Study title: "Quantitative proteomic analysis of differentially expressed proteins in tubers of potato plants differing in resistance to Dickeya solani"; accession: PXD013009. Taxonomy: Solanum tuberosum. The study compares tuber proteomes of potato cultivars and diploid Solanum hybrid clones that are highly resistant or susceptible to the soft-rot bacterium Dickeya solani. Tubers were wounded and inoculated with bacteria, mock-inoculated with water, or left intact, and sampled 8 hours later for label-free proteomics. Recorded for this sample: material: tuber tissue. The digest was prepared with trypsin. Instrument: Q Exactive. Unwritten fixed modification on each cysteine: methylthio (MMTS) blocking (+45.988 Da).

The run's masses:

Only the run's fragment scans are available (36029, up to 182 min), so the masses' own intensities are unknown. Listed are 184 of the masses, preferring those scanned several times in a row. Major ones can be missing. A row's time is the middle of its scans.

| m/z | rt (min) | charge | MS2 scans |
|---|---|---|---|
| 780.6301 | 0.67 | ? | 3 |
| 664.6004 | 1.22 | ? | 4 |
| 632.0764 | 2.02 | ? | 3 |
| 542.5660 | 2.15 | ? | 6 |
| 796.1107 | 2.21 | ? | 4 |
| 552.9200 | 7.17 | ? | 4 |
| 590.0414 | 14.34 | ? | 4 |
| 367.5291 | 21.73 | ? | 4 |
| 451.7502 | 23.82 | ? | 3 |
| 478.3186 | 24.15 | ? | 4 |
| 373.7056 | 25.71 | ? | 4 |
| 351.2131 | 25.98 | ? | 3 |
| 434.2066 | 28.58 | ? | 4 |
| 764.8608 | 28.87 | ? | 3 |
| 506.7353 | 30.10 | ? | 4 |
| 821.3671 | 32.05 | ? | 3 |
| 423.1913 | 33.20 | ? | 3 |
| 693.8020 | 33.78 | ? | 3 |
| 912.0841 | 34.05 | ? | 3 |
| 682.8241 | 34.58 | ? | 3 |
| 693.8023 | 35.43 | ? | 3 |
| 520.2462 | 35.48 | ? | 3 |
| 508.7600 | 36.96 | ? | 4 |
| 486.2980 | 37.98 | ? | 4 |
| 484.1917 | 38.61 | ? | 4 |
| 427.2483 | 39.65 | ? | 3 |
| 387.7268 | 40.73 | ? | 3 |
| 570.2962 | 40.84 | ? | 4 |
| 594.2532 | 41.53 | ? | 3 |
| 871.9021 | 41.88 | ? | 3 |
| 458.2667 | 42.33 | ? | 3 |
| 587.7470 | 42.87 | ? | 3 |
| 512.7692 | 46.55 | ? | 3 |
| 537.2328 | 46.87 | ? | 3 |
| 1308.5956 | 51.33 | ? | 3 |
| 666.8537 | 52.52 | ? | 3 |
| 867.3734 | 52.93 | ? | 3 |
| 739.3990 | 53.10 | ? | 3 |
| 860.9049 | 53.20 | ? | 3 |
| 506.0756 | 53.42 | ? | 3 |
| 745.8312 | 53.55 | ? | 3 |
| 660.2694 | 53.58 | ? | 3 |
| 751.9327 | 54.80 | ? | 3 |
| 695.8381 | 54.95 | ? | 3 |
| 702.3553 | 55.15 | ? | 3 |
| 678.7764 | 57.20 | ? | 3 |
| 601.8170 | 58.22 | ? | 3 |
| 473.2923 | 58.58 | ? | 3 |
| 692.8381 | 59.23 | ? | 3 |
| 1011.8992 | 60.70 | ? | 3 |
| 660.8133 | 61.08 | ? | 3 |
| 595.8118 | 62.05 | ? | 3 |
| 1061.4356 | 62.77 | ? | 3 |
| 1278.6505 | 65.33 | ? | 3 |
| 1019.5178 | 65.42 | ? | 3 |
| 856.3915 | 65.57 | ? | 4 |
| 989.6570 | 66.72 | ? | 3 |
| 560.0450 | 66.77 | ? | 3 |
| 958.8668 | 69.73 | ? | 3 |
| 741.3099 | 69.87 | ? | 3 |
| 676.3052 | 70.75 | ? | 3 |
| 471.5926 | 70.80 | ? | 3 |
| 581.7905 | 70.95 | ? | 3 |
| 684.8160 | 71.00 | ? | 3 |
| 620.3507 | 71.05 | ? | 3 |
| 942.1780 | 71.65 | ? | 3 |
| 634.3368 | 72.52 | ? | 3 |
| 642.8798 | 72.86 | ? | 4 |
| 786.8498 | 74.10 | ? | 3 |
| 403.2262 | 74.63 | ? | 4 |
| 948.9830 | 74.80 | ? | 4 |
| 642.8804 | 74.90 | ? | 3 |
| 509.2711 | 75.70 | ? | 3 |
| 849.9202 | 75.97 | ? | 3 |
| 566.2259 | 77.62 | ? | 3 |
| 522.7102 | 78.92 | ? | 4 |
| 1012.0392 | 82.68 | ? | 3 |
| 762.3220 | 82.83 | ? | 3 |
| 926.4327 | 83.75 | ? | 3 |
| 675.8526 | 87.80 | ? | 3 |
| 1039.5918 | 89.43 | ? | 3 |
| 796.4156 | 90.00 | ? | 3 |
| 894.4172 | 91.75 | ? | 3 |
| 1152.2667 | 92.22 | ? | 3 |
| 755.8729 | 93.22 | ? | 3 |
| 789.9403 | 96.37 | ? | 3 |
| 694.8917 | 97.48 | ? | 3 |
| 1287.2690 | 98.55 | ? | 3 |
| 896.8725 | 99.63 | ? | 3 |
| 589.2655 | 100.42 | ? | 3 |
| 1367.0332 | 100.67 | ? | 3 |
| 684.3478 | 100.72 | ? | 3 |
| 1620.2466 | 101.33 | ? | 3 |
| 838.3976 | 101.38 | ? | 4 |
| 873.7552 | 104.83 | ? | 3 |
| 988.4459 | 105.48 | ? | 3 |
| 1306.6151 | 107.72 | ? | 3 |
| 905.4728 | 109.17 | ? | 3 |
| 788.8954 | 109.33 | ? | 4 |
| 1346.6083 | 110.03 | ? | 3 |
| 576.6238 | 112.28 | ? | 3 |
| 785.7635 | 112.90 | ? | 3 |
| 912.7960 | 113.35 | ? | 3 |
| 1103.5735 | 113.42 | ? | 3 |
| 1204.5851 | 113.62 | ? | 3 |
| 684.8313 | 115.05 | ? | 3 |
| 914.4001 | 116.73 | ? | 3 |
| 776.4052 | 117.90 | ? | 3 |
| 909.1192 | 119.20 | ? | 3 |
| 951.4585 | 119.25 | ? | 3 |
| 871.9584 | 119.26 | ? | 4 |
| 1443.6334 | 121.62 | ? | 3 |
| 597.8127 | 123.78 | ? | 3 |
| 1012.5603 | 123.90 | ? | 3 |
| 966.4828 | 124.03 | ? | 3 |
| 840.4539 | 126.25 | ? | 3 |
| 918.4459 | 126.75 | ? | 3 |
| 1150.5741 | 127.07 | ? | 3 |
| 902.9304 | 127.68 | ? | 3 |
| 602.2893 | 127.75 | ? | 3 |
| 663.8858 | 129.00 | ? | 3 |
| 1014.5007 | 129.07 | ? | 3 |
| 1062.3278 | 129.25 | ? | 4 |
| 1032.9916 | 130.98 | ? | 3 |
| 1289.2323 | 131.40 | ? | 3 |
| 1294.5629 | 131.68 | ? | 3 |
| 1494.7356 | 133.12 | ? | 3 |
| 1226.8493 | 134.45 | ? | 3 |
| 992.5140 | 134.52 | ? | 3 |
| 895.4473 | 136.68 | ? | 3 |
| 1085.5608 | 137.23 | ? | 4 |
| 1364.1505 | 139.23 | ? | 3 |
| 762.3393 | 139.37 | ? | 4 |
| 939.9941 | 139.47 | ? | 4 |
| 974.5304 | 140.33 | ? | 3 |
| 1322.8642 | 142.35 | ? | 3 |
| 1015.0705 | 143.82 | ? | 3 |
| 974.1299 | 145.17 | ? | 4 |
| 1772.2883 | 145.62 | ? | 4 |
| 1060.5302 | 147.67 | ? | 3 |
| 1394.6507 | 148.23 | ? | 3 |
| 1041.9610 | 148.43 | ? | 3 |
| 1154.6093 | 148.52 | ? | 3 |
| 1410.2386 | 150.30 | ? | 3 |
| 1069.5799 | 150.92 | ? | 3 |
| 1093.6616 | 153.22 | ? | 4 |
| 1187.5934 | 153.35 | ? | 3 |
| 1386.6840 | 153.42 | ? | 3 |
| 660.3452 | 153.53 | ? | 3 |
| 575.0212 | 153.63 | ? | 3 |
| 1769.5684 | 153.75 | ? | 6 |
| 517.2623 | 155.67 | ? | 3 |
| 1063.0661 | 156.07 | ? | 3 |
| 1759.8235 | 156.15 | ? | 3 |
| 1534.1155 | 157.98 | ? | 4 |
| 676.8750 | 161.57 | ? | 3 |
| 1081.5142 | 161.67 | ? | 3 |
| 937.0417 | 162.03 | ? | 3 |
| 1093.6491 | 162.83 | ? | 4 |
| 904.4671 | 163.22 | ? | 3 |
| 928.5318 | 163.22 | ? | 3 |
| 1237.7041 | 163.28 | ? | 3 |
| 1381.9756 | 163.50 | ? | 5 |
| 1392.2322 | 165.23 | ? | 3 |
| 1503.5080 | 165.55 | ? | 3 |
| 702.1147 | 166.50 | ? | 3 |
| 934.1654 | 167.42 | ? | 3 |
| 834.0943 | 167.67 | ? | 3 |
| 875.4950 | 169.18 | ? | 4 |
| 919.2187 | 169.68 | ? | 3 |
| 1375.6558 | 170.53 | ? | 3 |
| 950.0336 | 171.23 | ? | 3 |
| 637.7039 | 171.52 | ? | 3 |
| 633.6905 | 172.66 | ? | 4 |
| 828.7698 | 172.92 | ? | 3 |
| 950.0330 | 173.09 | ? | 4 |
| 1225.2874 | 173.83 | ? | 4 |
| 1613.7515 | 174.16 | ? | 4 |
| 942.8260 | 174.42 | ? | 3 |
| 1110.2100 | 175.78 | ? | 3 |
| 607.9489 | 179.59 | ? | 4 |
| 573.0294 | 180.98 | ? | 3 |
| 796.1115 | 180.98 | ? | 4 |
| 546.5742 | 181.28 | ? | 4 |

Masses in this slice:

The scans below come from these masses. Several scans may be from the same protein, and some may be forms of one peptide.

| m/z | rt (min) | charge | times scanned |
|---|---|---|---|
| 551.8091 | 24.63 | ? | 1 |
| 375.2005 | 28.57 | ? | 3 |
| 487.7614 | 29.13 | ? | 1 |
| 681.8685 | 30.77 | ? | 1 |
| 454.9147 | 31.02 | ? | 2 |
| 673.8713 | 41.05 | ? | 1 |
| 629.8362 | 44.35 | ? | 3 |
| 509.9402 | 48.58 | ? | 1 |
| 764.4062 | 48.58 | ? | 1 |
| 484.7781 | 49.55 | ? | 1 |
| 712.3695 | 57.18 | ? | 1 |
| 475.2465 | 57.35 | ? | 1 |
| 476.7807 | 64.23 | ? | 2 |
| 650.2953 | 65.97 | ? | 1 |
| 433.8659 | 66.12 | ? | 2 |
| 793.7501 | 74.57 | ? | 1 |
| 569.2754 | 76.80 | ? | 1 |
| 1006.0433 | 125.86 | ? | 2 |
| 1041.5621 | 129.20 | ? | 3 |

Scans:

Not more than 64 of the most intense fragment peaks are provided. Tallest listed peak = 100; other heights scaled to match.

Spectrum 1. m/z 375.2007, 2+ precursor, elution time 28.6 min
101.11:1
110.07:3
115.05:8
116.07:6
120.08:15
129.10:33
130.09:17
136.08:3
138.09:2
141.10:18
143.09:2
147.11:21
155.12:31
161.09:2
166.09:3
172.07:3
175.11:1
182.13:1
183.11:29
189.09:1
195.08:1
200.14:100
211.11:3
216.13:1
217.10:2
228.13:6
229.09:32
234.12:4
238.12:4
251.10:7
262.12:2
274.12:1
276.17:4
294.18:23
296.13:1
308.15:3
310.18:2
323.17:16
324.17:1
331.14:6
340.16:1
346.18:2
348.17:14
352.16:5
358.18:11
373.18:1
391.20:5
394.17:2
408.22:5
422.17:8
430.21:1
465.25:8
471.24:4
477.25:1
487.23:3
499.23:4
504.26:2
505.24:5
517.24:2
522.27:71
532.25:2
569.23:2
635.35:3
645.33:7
Top candidate: NIGGNFK
Match confidence: confident
Source protein: Cysteine protease inhibitor 1 (P20347)
Peaks accounted for: 147.11 is y1 +K, 294.18 is y2 +F, 408.22 is y3 +N, 465.25 is y4 +G, 522.27 is y5 +G, 635.35 is y6 +I, 228.13 is b2 +NI, 129.10 is y1-H2O, 130.09 is y1-NH3, 276.17 is y2-H2O, 391.20 is y3-NH3, 505.24 is y5-NH3, 211.11 is b2-NH3, 324.17 is b4-H2O, 200.14 is a2, 172.07 is GN internal, 229.09 is GGN internal, 234.12 is NF-CO internal, 262.12 is NF internal, 101.11 is K immonium, 120.08 is F immonium

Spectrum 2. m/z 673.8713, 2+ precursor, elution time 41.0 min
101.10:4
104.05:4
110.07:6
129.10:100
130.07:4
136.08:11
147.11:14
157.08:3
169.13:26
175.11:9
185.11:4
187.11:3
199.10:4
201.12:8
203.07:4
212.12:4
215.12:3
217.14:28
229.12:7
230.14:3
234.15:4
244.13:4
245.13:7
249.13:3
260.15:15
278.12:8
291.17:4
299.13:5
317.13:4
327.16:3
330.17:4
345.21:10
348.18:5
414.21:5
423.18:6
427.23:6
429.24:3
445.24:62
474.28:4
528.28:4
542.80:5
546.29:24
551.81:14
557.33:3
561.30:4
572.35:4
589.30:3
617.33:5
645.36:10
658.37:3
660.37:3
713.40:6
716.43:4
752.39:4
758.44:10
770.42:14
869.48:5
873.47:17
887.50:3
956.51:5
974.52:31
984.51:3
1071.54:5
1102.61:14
Top candidate: IMKTDLVTPGGSK
Match confidence: confident
Source protein: Cysteine protease inhibitor 1 (P20347)
Peaks accounted for: 234.15 is y2 +SK, 291.17 is y3 +G, 348.18 is y4 +G, 445.24 is y5 +P, 546.29 is y6 +T, 645.36 is y7 +V, 758.44 is y8 +L, 873.47 is y9 +D, 974.52 is y10 +T, 1102.61 is y11 +K, 551.81 is y11²⁺, 617.33 is y12²⁺ +M, 245.13 is b2 +IM, 474.28 is b4 +KT, 589.30 is b5 +D, 129.10 is y1-H2O, 427.23 is y5-H2O, 528.28 is y6-H2O, 956.51 is y10-H2O, 542.80 is y11-H2O²⁺, 217.14 is a2, 201.12 is VT internal, 229.12 is DL internal, 330.17 is TDL internal, 429.24 is TDLV internal, 104.05 is M immonium

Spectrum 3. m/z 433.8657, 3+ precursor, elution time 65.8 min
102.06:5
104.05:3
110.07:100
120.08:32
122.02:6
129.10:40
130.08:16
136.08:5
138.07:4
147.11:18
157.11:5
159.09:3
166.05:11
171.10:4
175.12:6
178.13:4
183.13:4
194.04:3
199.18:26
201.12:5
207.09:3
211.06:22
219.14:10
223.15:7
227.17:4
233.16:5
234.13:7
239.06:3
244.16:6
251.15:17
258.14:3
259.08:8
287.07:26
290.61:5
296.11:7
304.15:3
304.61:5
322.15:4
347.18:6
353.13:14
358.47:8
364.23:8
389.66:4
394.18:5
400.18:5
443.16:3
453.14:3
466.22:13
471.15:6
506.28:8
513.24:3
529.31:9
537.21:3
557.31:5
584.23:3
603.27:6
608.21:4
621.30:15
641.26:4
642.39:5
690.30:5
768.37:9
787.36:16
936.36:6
Top candidate: LLHCPSHLGCK
Match confidence: confident
Source protein: Cysteine protease inhibitor 1 (P20347)
Peaks accounted for: 147.11 is y1 +K, 296.11 is y2 +C, 353.13 is y3 +G, 466.22 is y4 +L, 603.27 is y5 +H, 690.30 is y6 +S, 787.36 is y7 +P, 394.18 is y7²⁺, 936.36 is y8 +C, 537.21 is y9²⁺ +H, 358.47 is y9³⁺, 227.17 is b2 +LL, 364.23 is b3 +H, 513.24 is b4 +C, 129.10 is y1-H2O, 130.08 is y1-NH3, 199.18 is a2, 322.15 is PSH internal, 471.15 is HCPS internal, 110.07 is H immonium

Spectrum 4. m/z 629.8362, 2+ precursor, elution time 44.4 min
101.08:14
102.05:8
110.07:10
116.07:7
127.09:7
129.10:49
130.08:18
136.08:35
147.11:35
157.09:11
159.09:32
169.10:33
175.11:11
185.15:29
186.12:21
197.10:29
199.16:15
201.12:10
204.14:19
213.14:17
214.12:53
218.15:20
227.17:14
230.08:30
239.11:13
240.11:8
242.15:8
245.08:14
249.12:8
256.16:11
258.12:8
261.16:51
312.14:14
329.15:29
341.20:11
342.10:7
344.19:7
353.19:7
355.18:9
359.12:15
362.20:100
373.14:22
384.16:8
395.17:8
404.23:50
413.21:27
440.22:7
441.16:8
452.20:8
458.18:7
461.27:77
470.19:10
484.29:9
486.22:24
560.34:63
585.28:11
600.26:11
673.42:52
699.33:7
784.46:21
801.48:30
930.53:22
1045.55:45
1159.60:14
Top candidate: VNDEQLVVTGGK
Match confidence: confident
Source protein: Cysteine protease inhibitor 1 (P20347)
Peaks accounted for: 204.14 is y2 +GK, 261.16 is y3 +G, 362.20 is y4 +T, 461.27 is y5 +V, 560.34 is y6 +V, 673.42 is y7 +L, 801.48 is y8 +Q, 930.53 is y9 +E, 1045.55 is y10 +D, 1159.60 is y11 +N, 214.12 is b2 +VN, 329.15 is b3 +D, 458.18 is b4 +E, 699.33 is b6 +QL, 784.46 is y8-NH3, 441.16 is b4-NH3, 242.15 is QL internal, 245.08 is DE internal, 359.12 is NDE internal, 373.14 is DEQ internal, 486.22 is DEQL internal, 102.05 is E immonium

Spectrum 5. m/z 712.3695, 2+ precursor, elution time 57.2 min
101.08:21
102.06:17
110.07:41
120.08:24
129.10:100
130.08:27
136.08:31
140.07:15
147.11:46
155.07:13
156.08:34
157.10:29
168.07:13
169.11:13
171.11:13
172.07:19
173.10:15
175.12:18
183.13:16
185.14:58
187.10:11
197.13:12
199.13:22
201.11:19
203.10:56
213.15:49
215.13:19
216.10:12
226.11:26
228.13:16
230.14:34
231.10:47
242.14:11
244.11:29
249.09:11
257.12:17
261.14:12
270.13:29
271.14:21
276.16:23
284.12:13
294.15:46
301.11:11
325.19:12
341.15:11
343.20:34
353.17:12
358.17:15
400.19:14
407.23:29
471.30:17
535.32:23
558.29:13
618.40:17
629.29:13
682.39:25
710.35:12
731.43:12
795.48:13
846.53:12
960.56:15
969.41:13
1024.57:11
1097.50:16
Top candidate: VGNENDIFKIM(+15.99)K
Match confidence: confident
Source protein: Cysteine protease inhibitor 1 (P20347)
Peaks accounted for: 147.11 is y1 +K, 294.15 is y2 +M(+15.99), 407.23 is y3 +I, 535.32 is y4 +K, 682.39 is y5 +F, 795.48 is y6 +I, 1024.57 is y8 +ND, 271.14 is b3 +VGN, 400.19 is b4 +E, 618.40 is y5-CH4SO, 960.56 is y8-CH4SO, 129.10 is a2, 102.06 is E immonium, 120.08 is F immonium

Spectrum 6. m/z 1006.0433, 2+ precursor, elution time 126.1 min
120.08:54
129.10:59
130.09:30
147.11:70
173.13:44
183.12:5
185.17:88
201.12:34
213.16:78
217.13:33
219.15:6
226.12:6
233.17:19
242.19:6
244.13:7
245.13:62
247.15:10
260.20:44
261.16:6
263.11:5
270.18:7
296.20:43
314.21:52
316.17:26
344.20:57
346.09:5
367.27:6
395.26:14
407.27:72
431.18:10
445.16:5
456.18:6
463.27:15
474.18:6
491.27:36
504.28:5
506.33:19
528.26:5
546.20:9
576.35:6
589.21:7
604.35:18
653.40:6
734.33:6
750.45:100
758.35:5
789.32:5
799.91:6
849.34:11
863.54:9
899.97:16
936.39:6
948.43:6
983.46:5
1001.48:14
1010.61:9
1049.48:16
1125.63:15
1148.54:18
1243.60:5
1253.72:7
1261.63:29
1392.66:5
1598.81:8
Top candidate: LVTVDDDKDFIPFVFIK
Match confidence: tentative
Also possible: LVTVDDDKDFLPFVFIK (tentative)
Source protein: Cysteine protease inhibitor 1 (P20347)
Peaks accounted for under the best match: 147.11 is y1 +K, 260.20 is y2 +I, 407.27 is y3 +F, 506.33 is y4 +V, 653.40 is y5 +F, 750.45 is y6 +P, 863.54 is y7 +I, 1010.61 is y8 +F, 1125.63 is y9 +D, 1253.72 is y10 +K, 1598.81 is y13 +DDD, 799.91 is y13²⁺, 899.97 is y15²⁺ +TV, 213.16 is b2 +LV, 314.21 is b3 +T, 758.35 is b7, 1001.48 is b9 +KD, 1148.54 is b10 +F, 1261.63 is b11 +I, 129.10 is y1-H2O, 130.09 is y1-NH3, 242.19 is y2-H2O, 296.20 is b3-H2O, 395.26 is b4-H2O, 983.46 is b9-H2O, 185.17 is a2, 173.13 is VT-CO internal, 201.12 is VT internal, 217.13 is PF-CO internal, 219.15 is FV-CO internal, 233.17 is FI-CO internal, 244.13 is DK internal, 245.13 is PF internal, 247.15 is FV internal, 261.16 is FI internal, 263.11 is DF internal, 344.20 is PFV internal, 431.18 is TVDD internal, 445.16 is VDDD internal, 474.18 is DDDK internal, 491.27 is PFVF internal, 504.28 is KDFI internal, 604.35 is PFVFI internal, 120.08 is F immonium

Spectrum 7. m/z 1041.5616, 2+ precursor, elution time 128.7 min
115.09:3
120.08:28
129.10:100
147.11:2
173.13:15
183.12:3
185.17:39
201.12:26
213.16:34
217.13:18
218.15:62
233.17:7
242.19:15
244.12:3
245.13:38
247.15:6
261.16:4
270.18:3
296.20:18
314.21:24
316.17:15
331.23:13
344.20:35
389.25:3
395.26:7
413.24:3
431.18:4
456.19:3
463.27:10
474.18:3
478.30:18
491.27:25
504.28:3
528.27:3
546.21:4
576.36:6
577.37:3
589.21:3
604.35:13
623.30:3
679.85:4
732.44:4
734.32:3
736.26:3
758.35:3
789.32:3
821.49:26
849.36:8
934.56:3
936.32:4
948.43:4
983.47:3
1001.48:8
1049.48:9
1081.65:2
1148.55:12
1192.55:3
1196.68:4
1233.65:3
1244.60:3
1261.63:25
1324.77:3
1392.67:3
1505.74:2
Top candidate: LVTVDDDKDFIPFVFIKA
Match confidence: tentative
Also possible: LVTVDDDKDFLPFVFIKA (tentative)
Source protein: Cysteine protease inhibitor 1 (P20347)
Peaks accounted for under the best match: 218.15 is y2 +KA, 331.23 is y3 +I, 478.30 is y4 +F, 577.37 is y5 +V, 821.49 is y7 +PF, 1081.65 is y9 +FI, 1196.68 is y10 +D, 1324.77 is y11 +K, 213.16 is b2 +LV, 314.21 is b3 +T, 758.35 is b7, 1001.48 is b9 +KD, 1148.55 is b10 +F, 1261.63 is b11 +I, 679.85 is b12²⁺ +P, 201.12 is y2-NH3, 296.20 is b3-H2O, 395.26 is b4-H2O, 983.47 is b9-H2O, 1244.60 is b11-NH3, 185.17 is a2, 217.13 is PF-CO internal, 233.17 is FI-CO internal, 242.19 is IK internal, 245.13 is PF internal, 247.15 is FV internal, 261.16 is FI internal, 344.20 is PFV internal, 389.25 is FIK internal, 431.18 is TVDD internal, 474.18 is DDDK internal, 491.27 is PFVF internal, 504.28 is KDFI internal, 604.35 is PFVFI internal, 732.44 is PFVFIK internal, 120.08 is F immonium

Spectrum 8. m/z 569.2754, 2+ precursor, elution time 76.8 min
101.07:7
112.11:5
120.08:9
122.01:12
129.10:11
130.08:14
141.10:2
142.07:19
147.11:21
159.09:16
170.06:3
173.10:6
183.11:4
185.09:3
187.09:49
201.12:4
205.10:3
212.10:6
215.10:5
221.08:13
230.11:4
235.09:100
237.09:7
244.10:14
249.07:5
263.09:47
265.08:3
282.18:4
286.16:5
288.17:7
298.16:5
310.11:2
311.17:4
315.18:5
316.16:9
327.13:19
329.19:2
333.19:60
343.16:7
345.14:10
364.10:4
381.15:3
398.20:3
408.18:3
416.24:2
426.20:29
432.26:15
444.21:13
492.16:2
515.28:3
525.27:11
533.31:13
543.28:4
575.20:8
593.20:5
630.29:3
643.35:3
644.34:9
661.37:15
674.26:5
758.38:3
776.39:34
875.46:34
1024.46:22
Top candidate: LCVDQTVWK
Match confidence: confident
Source protein: Cysteine protease inhibitor 1 (P20347)
Peaks accounted for: 147.11 is y1 +K, 333.19 is y2 +W, 432.26 is y3 +V, 533.31 is y4 +T, 661.37 is y5 +Q, 776.39 is y6 +D, 875.46 is y7 +V, 1024.46 is y8 +C, 263.09 is b2 +LC, 129.10 is y1-H2O, 130.08 is y1-NH3, 315.18 is y2-H2O, 643.35 is y5-H2O, 644.34 is y5-NH3, 758.38 is y6-H2O, 235.09 is a2, 183.11 is TV-H2O internal, 201.12 is TV internal, 212.10 is QT-H2O internal, 215.10 is VD internal, 221.08 is CV-CO internal, 230.11 is QT internal, 249.07 is CV internal, 286.16 is VW internal, 327.13 is DQT-H2O internal, 343.16 is VDQ internal, 345.14 is DQT internal, 364.10 is CVD internal, 444.21 is VDQT internal, 492.16 is CVDQ internal, 159.09 is W immonium

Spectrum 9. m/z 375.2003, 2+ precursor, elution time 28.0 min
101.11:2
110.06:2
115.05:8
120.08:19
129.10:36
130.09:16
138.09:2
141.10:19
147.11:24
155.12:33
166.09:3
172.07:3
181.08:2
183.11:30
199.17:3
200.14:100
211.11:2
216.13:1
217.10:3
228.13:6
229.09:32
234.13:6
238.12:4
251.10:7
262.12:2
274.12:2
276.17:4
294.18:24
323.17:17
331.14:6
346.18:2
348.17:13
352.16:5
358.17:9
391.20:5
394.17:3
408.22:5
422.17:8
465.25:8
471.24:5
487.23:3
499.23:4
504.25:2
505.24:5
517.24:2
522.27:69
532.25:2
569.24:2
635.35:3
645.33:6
The same precursor as scan 1. Recurring here: that scan's b2, y1, y2, y3, y4, y5 and y6.
Top candidate: NIGGNFK
Match confidence: confident
Source protein: Cysteine protease inhibitor 1 (P20347)
Peaks accounted for: 147.11 is y1 +K, 294.18 is y2 +F, 408.22 is y3 +N, 465.25 is y4 +G, 522.27 is y5 +G, 635.35 is y6 +I, 228.13 is b2 +NI, 129.10 is y1-H2O, 130.09 is y1-NH3, 276.17 is y2-H2O, 391.20 is y3-NH3, 505.24 is y5-NH3, 211.11 is b2-NH3, 200.14 is a2, 115.05 is GG internal, 172.07 is GN internal, 229.09 is GGN internal, 234.13 is NF-CO internal, 262.12 is NF internal, 101.11 is K immonium, 120.08 is F immonium

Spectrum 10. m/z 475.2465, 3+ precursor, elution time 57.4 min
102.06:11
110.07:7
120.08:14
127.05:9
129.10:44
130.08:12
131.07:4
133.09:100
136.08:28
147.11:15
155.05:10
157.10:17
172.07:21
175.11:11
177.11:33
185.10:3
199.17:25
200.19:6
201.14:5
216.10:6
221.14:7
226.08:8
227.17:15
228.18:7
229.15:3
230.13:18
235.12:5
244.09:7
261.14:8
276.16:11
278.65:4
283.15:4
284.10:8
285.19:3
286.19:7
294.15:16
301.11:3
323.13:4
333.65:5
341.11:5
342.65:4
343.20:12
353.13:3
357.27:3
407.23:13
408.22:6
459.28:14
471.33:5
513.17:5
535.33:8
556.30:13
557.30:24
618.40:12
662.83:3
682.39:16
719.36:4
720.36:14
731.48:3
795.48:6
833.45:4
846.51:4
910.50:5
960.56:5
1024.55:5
The same neutral mass as scan 5, at another charge and at about the same time. Recurring here: scan 5's y2, y3, y4, y5, y6 and y8.
Top candidate: VGNENDIFKIM(+15.99)K
Match confidence: confident
Source protein: Cysteine protease inhibitor 1 (P20347)
Peaks accounted for: 294.15 is y2 +M(+15.99)K, 407.23 is y3 +I, 535.33 is y4 +K, 682.39 is y5 +F, 795.48 is y6 +I, 910.50 is y7 +D, 1024.55 is y8 +N, 662.83 is y11²⁺ +GNE, 157.10 is b2 +VG, 471.33 is y4-CH4SO, 618.40 is y5-CH4SO, 731.48 is y6-CH4SO, 846.51 is y7-CH4SO, 129.10 is a2, 301.11 is GNE internal, 102.06 is E immonium, 120.08 is F immonium

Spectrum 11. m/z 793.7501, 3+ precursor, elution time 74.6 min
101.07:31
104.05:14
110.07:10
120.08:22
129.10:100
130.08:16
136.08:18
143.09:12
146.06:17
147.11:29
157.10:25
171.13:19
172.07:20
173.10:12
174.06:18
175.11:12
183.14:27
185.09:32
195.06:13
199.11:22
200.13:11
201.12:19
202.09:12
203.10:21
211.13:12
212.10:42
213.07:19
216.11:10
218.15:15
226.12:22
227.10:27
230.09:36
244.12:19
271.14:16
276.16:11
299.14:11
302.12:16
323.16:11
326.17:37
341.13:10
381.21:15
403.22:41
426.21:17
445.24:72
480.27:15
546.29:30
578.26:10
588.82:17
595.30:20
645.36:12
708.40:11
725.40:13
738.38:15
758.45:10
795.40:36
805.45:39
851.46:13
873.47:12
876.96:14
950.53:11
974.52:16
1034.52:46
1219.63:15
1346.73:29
Against scan 2, the neutral mass is about 1032.50 Da heavier. Shared peaks include that scan's y5, y6, y7, y8, y9 and y10.
Top candidate: VGNENDIFKIM(+15.99)KTDLVTPGGSK
Match confidence: fairly confident
Source protein: Cysteine protease inhibitor 1 (P20347)
Peaks accounted for: 445.24 is y5, 546.29 is y6 +T, 645.36 is y7 +V, 758.45 is y8 +L, 873.47 is y9 +D, 974.52 is y10 +T, 157.10 is b2 +VG, 271.14 is b3 +N, 129.10 is a2, 299.14 is PGGS internal, 104.05 is M immonium, 120.08 is F immonium

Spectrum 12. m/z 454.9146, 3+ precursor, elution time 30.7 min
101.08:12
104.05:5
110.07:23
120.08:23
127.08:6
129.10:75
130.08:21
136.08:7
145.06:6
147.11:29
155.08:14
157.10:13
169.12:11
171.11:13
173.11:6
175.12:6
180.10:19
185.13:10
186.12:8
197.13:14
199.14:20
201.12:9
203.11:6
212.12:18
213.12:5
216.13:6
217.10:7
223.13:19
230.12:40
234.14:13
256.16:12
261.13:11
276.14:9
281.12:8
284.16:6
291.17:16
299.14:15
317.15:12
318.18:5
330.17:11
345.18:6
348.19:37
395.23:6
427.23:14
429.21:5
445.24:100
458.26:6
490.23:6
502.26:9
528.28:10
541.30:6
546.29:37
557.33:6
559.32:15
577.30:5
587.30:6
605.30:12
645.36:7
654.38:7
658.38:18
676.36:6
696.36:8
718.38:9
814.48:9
Relative to scan 2, this peptide measures about 15.99 Da heavier. The peaks in common include scan 2's y2, y3, y4, y5, y6 and y7. Moved by the same mass: that scan's b2 to 261.13, b5 to 605.30.
Top candidate: IM(+15.99)KTDLVTPGGSK
Match confidence: confident
Source protein: Cysteine protease inhibitor 1 (P20347)
Peaks accounted for: 147.11 is y1 +K, 234.14 is y2 +S, 291.17 is y3 +G, 348.19 is y4 +G, 445.24 is y5 +P, 223.13 is y5²⁺, 546.29 is y6 +T, 645.36 is y7 +V, 261.13 is b2 +IM(+15.99), 605.30 is b5 +KTD, 718.38 is b6 +L, 129.10 is y1-H2O, 216.13 is y2-H2O, 330.17 is y4-H2O, 427.23 is y5-H2O, 528.28 is y6-H2O, 541.30 is b5-CH4SO, 654.38 is b6-CH4SO, 577.30 is a5, 458.26 is KTDL internal, 104.05 is M immonium

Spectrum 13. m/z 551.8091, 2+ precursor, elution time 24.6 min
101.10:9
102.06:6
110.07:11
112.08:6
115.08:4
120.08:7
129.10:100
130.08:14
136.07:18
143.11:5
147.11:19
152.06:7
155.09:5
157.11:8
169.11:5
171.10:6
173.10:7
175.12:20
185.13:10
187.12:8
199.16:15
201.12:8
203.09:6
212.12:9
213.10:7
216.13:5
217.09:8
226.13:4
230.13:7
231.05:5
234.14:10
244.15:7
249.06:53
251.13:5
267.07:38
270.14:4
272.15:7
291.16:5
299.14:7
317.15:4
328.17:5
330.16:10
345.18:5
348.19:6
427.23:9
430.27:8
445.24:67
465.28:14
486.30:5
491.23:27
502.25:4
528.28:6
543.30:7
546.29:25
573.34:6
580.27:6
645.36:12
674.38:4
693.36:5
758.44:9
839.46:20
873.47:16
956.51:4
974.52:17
Relative to scan 2, the neutral mass is about 244.12 Da lighter. Recurring here: that scan's y3, y4, y5, y6, y7, y8, y9 and y10. Moved by the same mass: that scan's b5 to 345.18 (b3 here).
Top candidate: KTDLVTPGGSK
Match confidence: confident
Source protein: Cysteine protease inhibitor 1 (P20347)
Peaks accounted for: 147.11 is y1 +K, 234.14 is y2 +S, 291.16 is y3 +G, 348.19 is y4 +G, 445.24 is y5 +P, 546.29 is y6 +T, 645.36 is y7 +V, 758.44 is y8 +L, 873.47 is y9 +D, 974.52 is y10 +T, 345.18 is b3 +KTD, 956.51 is b10, 129.10 is y1-H2O, 216.13 is y2-H2O, 427.23 is y5-H2O, 528.28 is y6-H2O, 543.30 is precursor-NH3²⁺

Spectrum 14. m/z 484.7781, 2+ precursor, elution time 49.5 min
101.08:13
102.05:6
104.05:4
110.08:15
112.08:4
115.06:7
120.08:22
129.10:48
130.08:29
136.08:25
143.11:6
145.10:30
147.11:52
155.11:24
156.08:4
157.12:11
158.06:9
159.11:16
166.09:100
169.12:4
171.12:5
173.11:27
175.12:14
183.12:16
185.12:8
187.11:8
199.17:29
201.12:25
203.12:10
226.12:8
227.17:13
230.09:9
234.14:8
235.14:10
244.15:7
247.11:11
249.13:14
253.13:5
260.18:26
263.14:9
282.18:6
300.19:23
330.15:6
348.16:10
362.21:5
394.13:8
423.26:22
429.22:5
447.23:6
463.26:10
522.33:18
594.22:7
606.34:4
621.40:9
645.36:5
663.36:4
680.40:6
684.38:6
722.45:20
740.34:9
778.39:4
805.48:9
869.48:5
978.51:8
Top candidate: VM(+15.99)TVVYIK
Match confidence: confident
Source protein: Cysteine protease inhibitor 1 (P20347)
Peaks accounted for: 423.26 is y3 +YIK, 522.33 is y4 +V, 621.40 is y5 +V, 722.45 is y6 +T, 869.48 is y7 +M(+15.99), 247.11 is b2 +VM(+15.99), 348.16 is b3 +T, 447.23 is b4 +V, 129.10 is y1-H2O, 805.48 is y7-CH4SO, 330.15 is b3-H2O, 429.22 is b4-H2O, 645.36 is b6-CH4SO, 104.05 is M immonium, 136.08 is Y immonium

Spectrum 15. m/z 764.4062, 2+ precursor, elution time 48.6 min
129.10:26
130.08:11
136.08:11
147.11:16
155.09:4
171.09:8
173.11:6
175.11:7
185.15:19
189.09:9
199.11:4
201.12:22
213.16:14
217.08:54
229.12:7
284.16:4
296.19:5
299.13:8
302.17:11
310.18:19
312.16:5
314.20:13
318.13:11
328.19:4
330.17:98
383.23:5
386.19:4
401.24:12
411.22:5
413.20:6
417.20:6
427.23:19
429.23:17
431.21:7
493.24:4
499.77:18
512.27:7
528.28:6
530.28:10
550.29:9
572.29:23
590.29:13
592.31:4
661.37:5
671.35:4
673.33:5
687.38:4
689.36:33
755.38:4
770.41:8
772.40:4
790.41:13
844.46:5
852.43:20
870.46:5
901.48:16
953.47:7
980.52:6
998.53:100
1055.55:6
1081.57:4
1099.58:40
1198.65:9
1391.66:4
Top candidate: TDLVTPGGSKYVYK
Match confidence: confident
Source protein: Cysteine protease inhibitor 1 (P20347)
Peaks accounted for: 147.11 is y1 +K, 310.18 is y2 +Y, 844.46 is y7, 901.48 is y8 +G, 998.53 is y9 +P, 499.77 is y9²⁺, 1099.58 is y10 +T, 550.29 is y10²⁺, 1198.65 is y11 +V, 217.08 is b2 +TD, 330.17 is b3 +L, 429.23 is b4 +V, 530.28 is b5 +T, 770.41 is y6-NH3, 980.52 is y9-H2O, 1081.57 is y10-H2O, 312.16 is b3-H2O, 411.22 is b4-H2O, 512.27 is b5-H2O, 189.09 is a2, 302.17 is a3, 401.24 is a4, 199.11 is TP internal, 201.12 is VT internal, 213.16 is LV internal, 229.12 is DL internal, 299.13 is PGGS internal, 328.19 is DLV internal, 427.23 is PGGSK internal, 590.29 is PGGSKY internal, 136.08 is Y immonium

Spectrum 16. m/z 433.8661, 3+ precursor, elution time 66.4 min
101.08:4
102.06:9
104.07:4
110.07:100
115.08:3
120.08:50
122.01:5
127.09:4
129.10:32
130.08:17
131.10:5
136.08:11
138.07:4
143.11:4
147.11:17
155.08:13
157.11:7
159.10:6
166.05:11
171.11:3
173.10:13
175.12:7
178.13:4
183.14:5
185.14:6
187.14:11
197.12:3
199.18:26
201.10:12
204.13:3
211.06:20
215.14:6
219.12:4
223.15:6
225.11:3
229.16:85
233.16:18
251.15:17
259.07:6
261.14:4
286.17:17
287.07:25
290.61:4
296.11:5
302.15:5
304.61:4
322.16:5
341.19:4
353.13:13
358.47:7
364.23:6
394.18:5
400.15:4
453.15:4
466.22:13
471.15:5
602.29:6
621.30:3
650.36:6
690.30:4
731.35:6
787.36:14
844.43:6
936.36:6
The same precursor as scan 3. Recurring here: scan 3's y1, y2, y3, y4, y6, y7, y7²⁺ and y8.
Top candidate: LLHCPSHLGCK
Match confidence: confident
Source protein: Cysteine protease inhibitor 1 (P20347)
Peaks accounted for: 147.11 is y1 +K, 296.11 is y2 +C, 353.13 is y3 +G, 466.22 is y4 +L, 690.30 is y6 +SH, 787.36 is y7 +P, 394.18 is y7²⁺, 936.36 is y8 +C, 364.23 is b3 +LLH, 129.10 is y1-H2O, 400.15 is LHC internal, 110.07 is H immonium

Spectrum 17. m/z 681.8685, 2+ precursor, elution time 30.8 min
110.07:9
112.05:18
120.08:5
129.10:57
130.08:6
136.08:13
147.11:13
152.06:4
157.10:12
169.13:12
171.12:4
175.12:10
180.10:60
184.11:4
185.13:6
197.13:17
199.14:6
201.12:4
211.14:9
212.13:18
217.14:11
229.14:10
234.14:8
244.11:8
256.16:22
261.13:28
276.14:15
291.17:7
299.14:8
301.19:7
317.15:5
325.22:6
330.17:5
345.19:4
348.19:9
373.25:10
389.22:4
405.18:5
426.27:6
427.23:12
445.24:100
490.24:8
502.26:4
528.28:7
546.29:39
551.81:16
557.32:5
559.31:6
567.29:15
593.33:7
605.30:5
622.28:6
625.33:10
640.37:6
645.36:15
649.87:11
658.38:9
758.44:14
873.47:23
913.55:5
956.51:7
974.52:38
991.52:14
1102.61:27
Same neutral mass as scan 12, at another charge and at about the same time. Shared peaks include scan 12's b5, y1, y2, y3, y4, y5, y6 and y7.
Top candidate: IM(+15.99)KTDLVTPGGSK
Match confidence: confident
Source protein: Cysteine protease inhibitor 1 (P20347)
Peaks accounted for: 147.11 is y1 +K, 234.14 is y2 +S, 291.17 is y3 +G, 348.19 is y4 +G, 445.24 is y5 +P, 546.29 is y6 +T, 645.36 is y7 +V, 758.44 is y8 +L, 873.47 is y9 +D, 974.52 is y10 +T, 1102.61 is y11 +K, 551.81 is y11²⁺, 625.33 is y12²⁺ +M(+15.99), 261.13 is b2 +IM(+15.99), 389.22 is b3 +K, 605.30 is b5 +TD, 129.10 is y1-H2O, 427.23 is y5-H2O, 528.28 is y6-H2O, 956.51 is y10-H2O, 593.33 is y12-CH4SO²⁺, 197.13 is b2-CH4SO, 426.27 is b4-CH4SO, 649.87 is precursor-CH4SO²⁺, 276.14 is M(+15.99)K internal, 330.17 is TDL internal

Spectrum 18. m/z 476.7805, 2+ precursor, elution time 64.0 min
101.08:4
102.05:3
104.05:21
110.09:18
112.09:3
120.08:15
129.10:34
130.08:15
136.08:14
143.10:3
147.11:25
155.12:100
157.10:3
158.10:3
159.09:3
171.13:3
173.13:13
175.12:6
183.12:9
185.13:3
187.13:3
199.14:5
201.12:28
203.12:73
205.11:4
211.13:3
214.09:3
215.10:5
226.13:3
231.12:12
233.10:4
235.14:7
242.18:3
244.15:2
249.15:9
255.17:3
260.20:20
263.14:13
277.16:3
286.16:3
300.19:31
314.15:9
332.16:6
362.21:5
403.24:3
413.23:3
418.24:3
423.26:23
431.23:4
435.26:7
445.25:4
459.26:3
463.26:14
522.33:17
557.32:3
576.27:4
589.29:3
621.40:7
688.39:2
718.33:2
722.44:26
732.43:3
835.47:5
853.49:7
Compared with scan 14, the neutral mass is about 16.00 Da lighter. The peaks in common include scan 14's y3, y4, y5 and y6. Shifted by that mass: that scan's b2 to 231.12, b3 to 332.16, b4 to 431.23, y7 to 853.49.
Top candidate: VMTVVYIK
Match confidence: confident
Source protein: Cysteine protease inhibitor 1 (P20347)
Peaks accounted for: 147.11 is y1 +K, 260.20 is y2 +I, 423.26 is y3 +Y, 522.33 is y4 +V, 621.40 is y5 +V, 722.44 is y6 +T, 853.49 is y7 +M, 231.12 is b2 +VM, 332.16 is b3 +T, 431.23 is b4 +V, 129.10 is y1-H2O, 835.47 is y7-H2O, 418.24 is y7-H2O²⁺, 314.15 is b3-H2O, 413.23 is b4-H2O, 203.12 is a2, 300.19 is TVV internal, 362.21 is VVY internal, 463.26 is TVVY internal, 104.05 is M immonium, 136.08 is Y immonium

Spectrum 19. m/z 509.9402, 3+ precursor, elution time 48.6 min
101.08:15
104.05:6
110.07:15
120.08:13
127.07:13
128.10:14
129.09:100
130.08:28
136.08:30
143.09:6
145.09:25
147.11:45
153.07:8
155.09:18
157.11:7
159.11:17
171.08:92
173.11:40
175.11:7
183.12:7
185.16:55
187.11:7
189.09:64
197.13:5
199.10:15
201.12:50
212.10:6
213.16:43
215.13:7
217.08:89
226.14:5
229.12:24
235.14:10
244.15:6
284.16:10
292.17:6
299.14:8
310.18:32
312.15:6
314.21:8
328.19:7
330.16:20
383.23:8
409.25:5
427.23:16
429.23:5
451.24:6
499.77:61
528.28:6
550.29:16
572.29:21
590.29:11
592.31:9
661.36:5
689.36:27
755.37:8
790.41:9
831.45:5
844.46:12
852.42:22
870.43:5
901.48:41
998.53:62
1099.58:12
Same neutral mass as scan 15, at another charge and at about the same time. Shared peaks include that scan's y1, y2, y7, y8, y9, y9²⁺, y10 and y10²⁺.
Top candidate: TDLVTPGGSKYVYK
Match confidence: confident
Source protein: Cysteine protease inhibitor 1 (P20347)
Peaks accounted for: 147.11 is y1 +K, 310.18 is y2 +Y, 409.25 is y3 +V, 844.46 is y7, 901.48 is y8 +G, 451.24 is y8²⁺, 998.53 is y9 +P, 499.77 is y9²⁺, 1099.58 is y10 +T, 550.29 is y10²⁺, 217.08 is b2 +TD, 330.16 is b3 +L, 429.23 is b4 +V, 292.17 is y2-H2O, 312.15 is b3-H2O, 189.09 is a2, 212.10 is PGG internal, 299.14 is PGGS internal, 314.21 is LVT internal, 328.19 is DLV internal, 427.23 is PGGSK internal, 590.29 is PGGSKY internal, 136.08 is Y immonium

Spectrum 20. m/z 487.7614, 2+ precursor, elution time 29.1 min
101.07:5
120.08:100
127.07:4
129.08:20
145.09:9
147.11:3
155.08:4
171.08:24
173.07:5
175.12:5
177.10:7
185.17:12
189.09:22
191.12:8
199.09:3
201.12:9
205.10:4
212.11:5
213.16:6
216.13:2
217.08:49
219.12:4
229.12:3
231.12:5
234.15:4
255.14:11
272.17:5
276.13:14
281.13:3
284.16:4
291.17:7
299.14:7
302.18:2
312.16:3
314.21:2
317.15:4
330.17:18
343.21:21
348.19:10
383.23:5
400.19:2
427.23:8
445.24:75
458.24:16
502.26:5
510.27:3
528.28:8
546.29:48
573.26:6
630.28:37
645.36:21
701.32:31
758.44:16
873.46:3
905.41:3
Compared with scan 13, the neutral mass is about 128.10 Da lighter. Shared peaks include scan 13's y2, y3, y4, y5, y6, y7, y8 and y9. Moved by the same mass: that scan's b3 to 217.08 (b2 here).
Top candidate: TDLVTPGGSK
Match confidence: confident
Source protein: Cysteine protease inhibitor 1 (P20347)
Peaks accounted for: 147.11 is y1 +K, 234.15 is y2 +S, 291.17 is y3 +G, 348.19 is y4 +G, 445.24 is y5 +P, 546.29 is y6 +T, 645.36 is y7 +V, 758.44 is y8 +L, 873.46 is y9 +D, 217.08 is b2 +TD, 330.17 is b3 +L, 216.13 is y2-H2O, 427.23 is y5-H2O, 528.28 is y6-H2O, 312.16 is b3-H2O, 189.09 is a2, 155.08 is PG internal, 185.17 is LV-CO internal, 201.12 is VT internal, 213.16 is LV internal, 229.12 is DL internal, 299.14 is PGGS internal, 314.21 is LVT internal

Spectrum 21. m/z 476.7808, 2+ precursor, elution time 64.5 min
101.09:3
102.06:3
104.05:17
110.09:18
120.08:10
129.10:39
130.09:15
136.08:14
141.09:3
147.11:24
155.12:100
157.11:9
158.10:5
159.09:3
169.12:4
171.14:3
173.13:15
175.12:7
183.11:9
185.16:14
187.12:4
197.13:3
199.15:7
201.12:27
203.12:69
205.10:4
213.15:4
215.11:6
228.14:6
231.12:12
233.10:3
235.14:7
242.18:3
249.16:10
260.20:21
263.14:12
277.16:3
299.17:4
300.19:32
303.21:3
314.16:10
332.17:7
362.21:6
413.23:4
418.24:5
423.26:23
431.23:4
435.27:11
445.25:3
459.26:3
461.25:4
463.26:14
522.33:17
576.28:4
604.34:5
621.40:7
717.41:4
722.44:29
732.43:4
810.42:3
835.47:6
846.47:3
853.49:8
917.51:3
Same precursor as scan 18. Shared peaks include scan 18's b4, y1, y2, y3, y4, y5, y6 and y7.
Top candidate: VMTVVYIK
Match confidence: confident
Source protein: Cysteine protease inhibitor 1 (P20347)
Peaks accounted for: 147.11 is y1 +K, 260.20 is y2 +I, 423.26 is y3 +Y, 522.33 is y4 +V, 621.40 is y5 +V, 722.44 is y6 +T, 853.49 is y7 +M, 231.12 is b2 +VM, 332.17 is b3 +T, 431.23 is b4 +V, 130.09 is y1-NH3, 242.18 is y2-H2O, 835.47 is y7-H2O, 418.24 is y7-H2O²⁺, 314.16 is b3-H2O, 203.12 is a2, 300.19 is TVV internal, 362.21 is VVY internal, 463.26 is TVVY internal, 104.05 is M immonium, 136.08 is Y immonium

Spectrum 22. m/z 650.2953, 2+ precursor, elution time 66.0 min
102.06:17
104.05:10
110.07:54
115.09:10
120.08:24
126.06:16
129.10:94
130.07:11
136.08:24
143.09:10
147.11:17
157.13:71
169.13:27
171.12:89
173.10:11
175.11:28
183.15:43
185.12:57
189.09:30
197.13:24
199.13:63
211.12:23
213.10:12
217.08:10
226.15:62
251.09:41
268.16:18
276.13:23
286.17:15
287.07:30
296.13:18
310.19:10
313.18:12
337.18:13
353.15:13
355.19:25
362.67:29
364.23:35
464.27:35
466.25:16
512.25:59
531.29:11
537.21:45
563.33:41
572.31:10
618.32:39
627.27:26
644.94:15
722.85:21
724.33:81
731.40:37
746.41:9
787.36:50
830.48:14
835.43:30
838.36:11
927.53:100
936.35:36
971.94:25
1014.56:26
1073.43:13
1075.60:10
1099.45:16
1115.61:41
The same neutral mass as scan 16, in a different charge state and at about the same time. Shared peaks include scan 16's b3, y7 and y8.
Top candidate: LLHCPSHLGCK
Match confidence: fairly confident
Source protein: Cysteine protease inhibitor 1 (P20347)
Peaks accounted for: 787.36 is y7, 936.35 is y8 +C, 1073.43 is y9 +H, 537.21 is y9²⁺, 364.23 is b3 +LLH, 129.10 is y1-H2O, 110.07 is H immonium

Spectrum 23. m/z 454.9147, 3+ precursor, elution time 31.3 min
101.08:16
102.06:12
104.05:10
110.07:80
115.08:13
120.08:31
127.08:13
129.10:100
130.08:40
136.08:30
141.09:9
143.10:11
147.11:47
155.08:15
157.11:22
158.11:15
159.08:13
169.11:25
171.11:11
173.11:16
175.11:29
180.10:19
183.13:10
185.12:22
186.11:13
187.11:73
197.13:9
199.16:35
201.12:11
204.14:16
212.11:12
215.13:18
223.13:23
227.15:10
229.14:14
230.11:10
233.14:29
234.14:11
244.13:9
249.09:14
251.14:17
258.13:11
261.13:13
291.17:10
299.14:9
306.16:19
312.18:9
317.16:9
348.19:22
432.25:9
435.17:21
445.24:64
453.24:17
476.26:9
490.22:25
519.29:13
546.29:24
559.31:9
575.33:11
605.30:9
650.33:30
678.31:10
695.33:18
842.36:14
The same neutral mass as scan 17, at another charge. The peaks in common include that scan's b5, y1, y3, y4, y5 and y6.
Top candidate: IM(+15.99)KTDLVTPGGSK
Match confidence: confident
Source protein: Cysteine protease inhibitor 1 (P20347)
Peaks accounted for: 147.11 is y1 +K, 291.17 is y3 +GS, 348.19 is y4 +G, 445.24 is y5 +P, 223.13 is y5²⁺, 546.29 is y6 +T, 605.30 is b5, 129.10 is y1-H2O, 186.11 is b3-H2O²⁺, 104.05 is M immonium

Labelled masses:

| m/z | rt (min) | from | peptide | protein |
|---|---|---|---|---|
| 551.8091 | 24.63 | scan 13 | KTDLVTPGGSK | Cysteine protease inhibitor 1 (P20347) |
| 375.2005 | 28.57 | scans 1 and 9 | NIGGNFK | Cysteine protease inhibitor 1 (P20347) |
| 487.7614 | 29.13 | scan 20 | TDLVTPGGSK | Cysteine protease inhibitor 1 (P20347) |
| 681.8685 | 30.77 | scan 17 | IM(+15.99)KTDLVTPGGSK | Cysteine protease inhibitor 1 (P20347) |
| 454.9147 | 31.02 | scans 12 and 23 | IM(+15.99)KTDLVTPGGSK | Cysteine protease inhibitor 1 (P20347) |
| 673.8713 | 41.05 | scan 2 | IMKTDLVTPGGSK | Cysteine protease inhibitor 1 (P20347) |
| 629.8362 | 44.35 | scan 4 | VNDEQLVVTGGK | Cysteine protease inhibitor 1 (P20347) |
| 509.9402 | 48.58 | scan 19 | TDLVTPGGSKYVYK | Cysteine protease inhibitor 1 (P20347) |
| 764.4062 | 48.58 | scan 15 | TDLVTPGGSKYVYK | Cysteine protease inhibitor 1 (P20347) |
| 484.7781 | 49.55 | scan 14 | VM(+15.99)TVVYIK | Cysteine protease inhibitor 1 (P20347) |
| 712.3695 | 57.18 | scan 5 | VGNENDIFKIM(+15.99)K | Cysteine protease inhibitor 1 (P20347) |
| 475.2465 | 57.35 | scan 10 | VGNENDIFKIM(+15.99)K | Cysteine protease inhibitor 1 (P20347) |
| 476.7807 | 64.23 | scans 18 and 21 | VMTVVYIK | Cysteine protease inhibitor 1 (P20347) |
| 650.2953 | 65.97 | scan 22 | LLHCPSHLGCK | Cysteine protease inhibitor 1 (P20347) |
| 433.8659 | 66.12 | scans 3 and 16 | LLHCPSHLGCK | Cysteine protease inhibitor 1 (P20347) |
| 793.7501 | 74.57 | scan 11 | VGNENDIFKIM(+15.99)KTDLVTPGGSK | Cysteine protease inhibitor 1 (P20347) |
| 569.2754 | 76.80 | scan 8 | LCVDQTVWK | Cysteine protease inhibitor 1 (P20347) |
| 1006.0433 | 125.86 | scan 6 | LVTVDDDKDFIPFVFIK (I or L uncertain) | Cysteine protease inhibitor 1 (P20347) |
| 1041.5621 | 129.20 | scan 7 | LVTVDDDKDFIPFVFIKA (I or L uncertain) | Cysteine protease inhibitor 1 (P20347) |

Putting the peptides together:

- Scans 1, 2, 3, 4, 5, 6, 7, 8, 9, 10, 11, 12, 13, 14, 15, 16, 17, 18, 19, 20, 21, 22 and 23: 13 peptides of Cysteine protease inhibitor 1 (P20347). These scans cover residues 120-127, 135-199 and 205-222 of its 222 residues.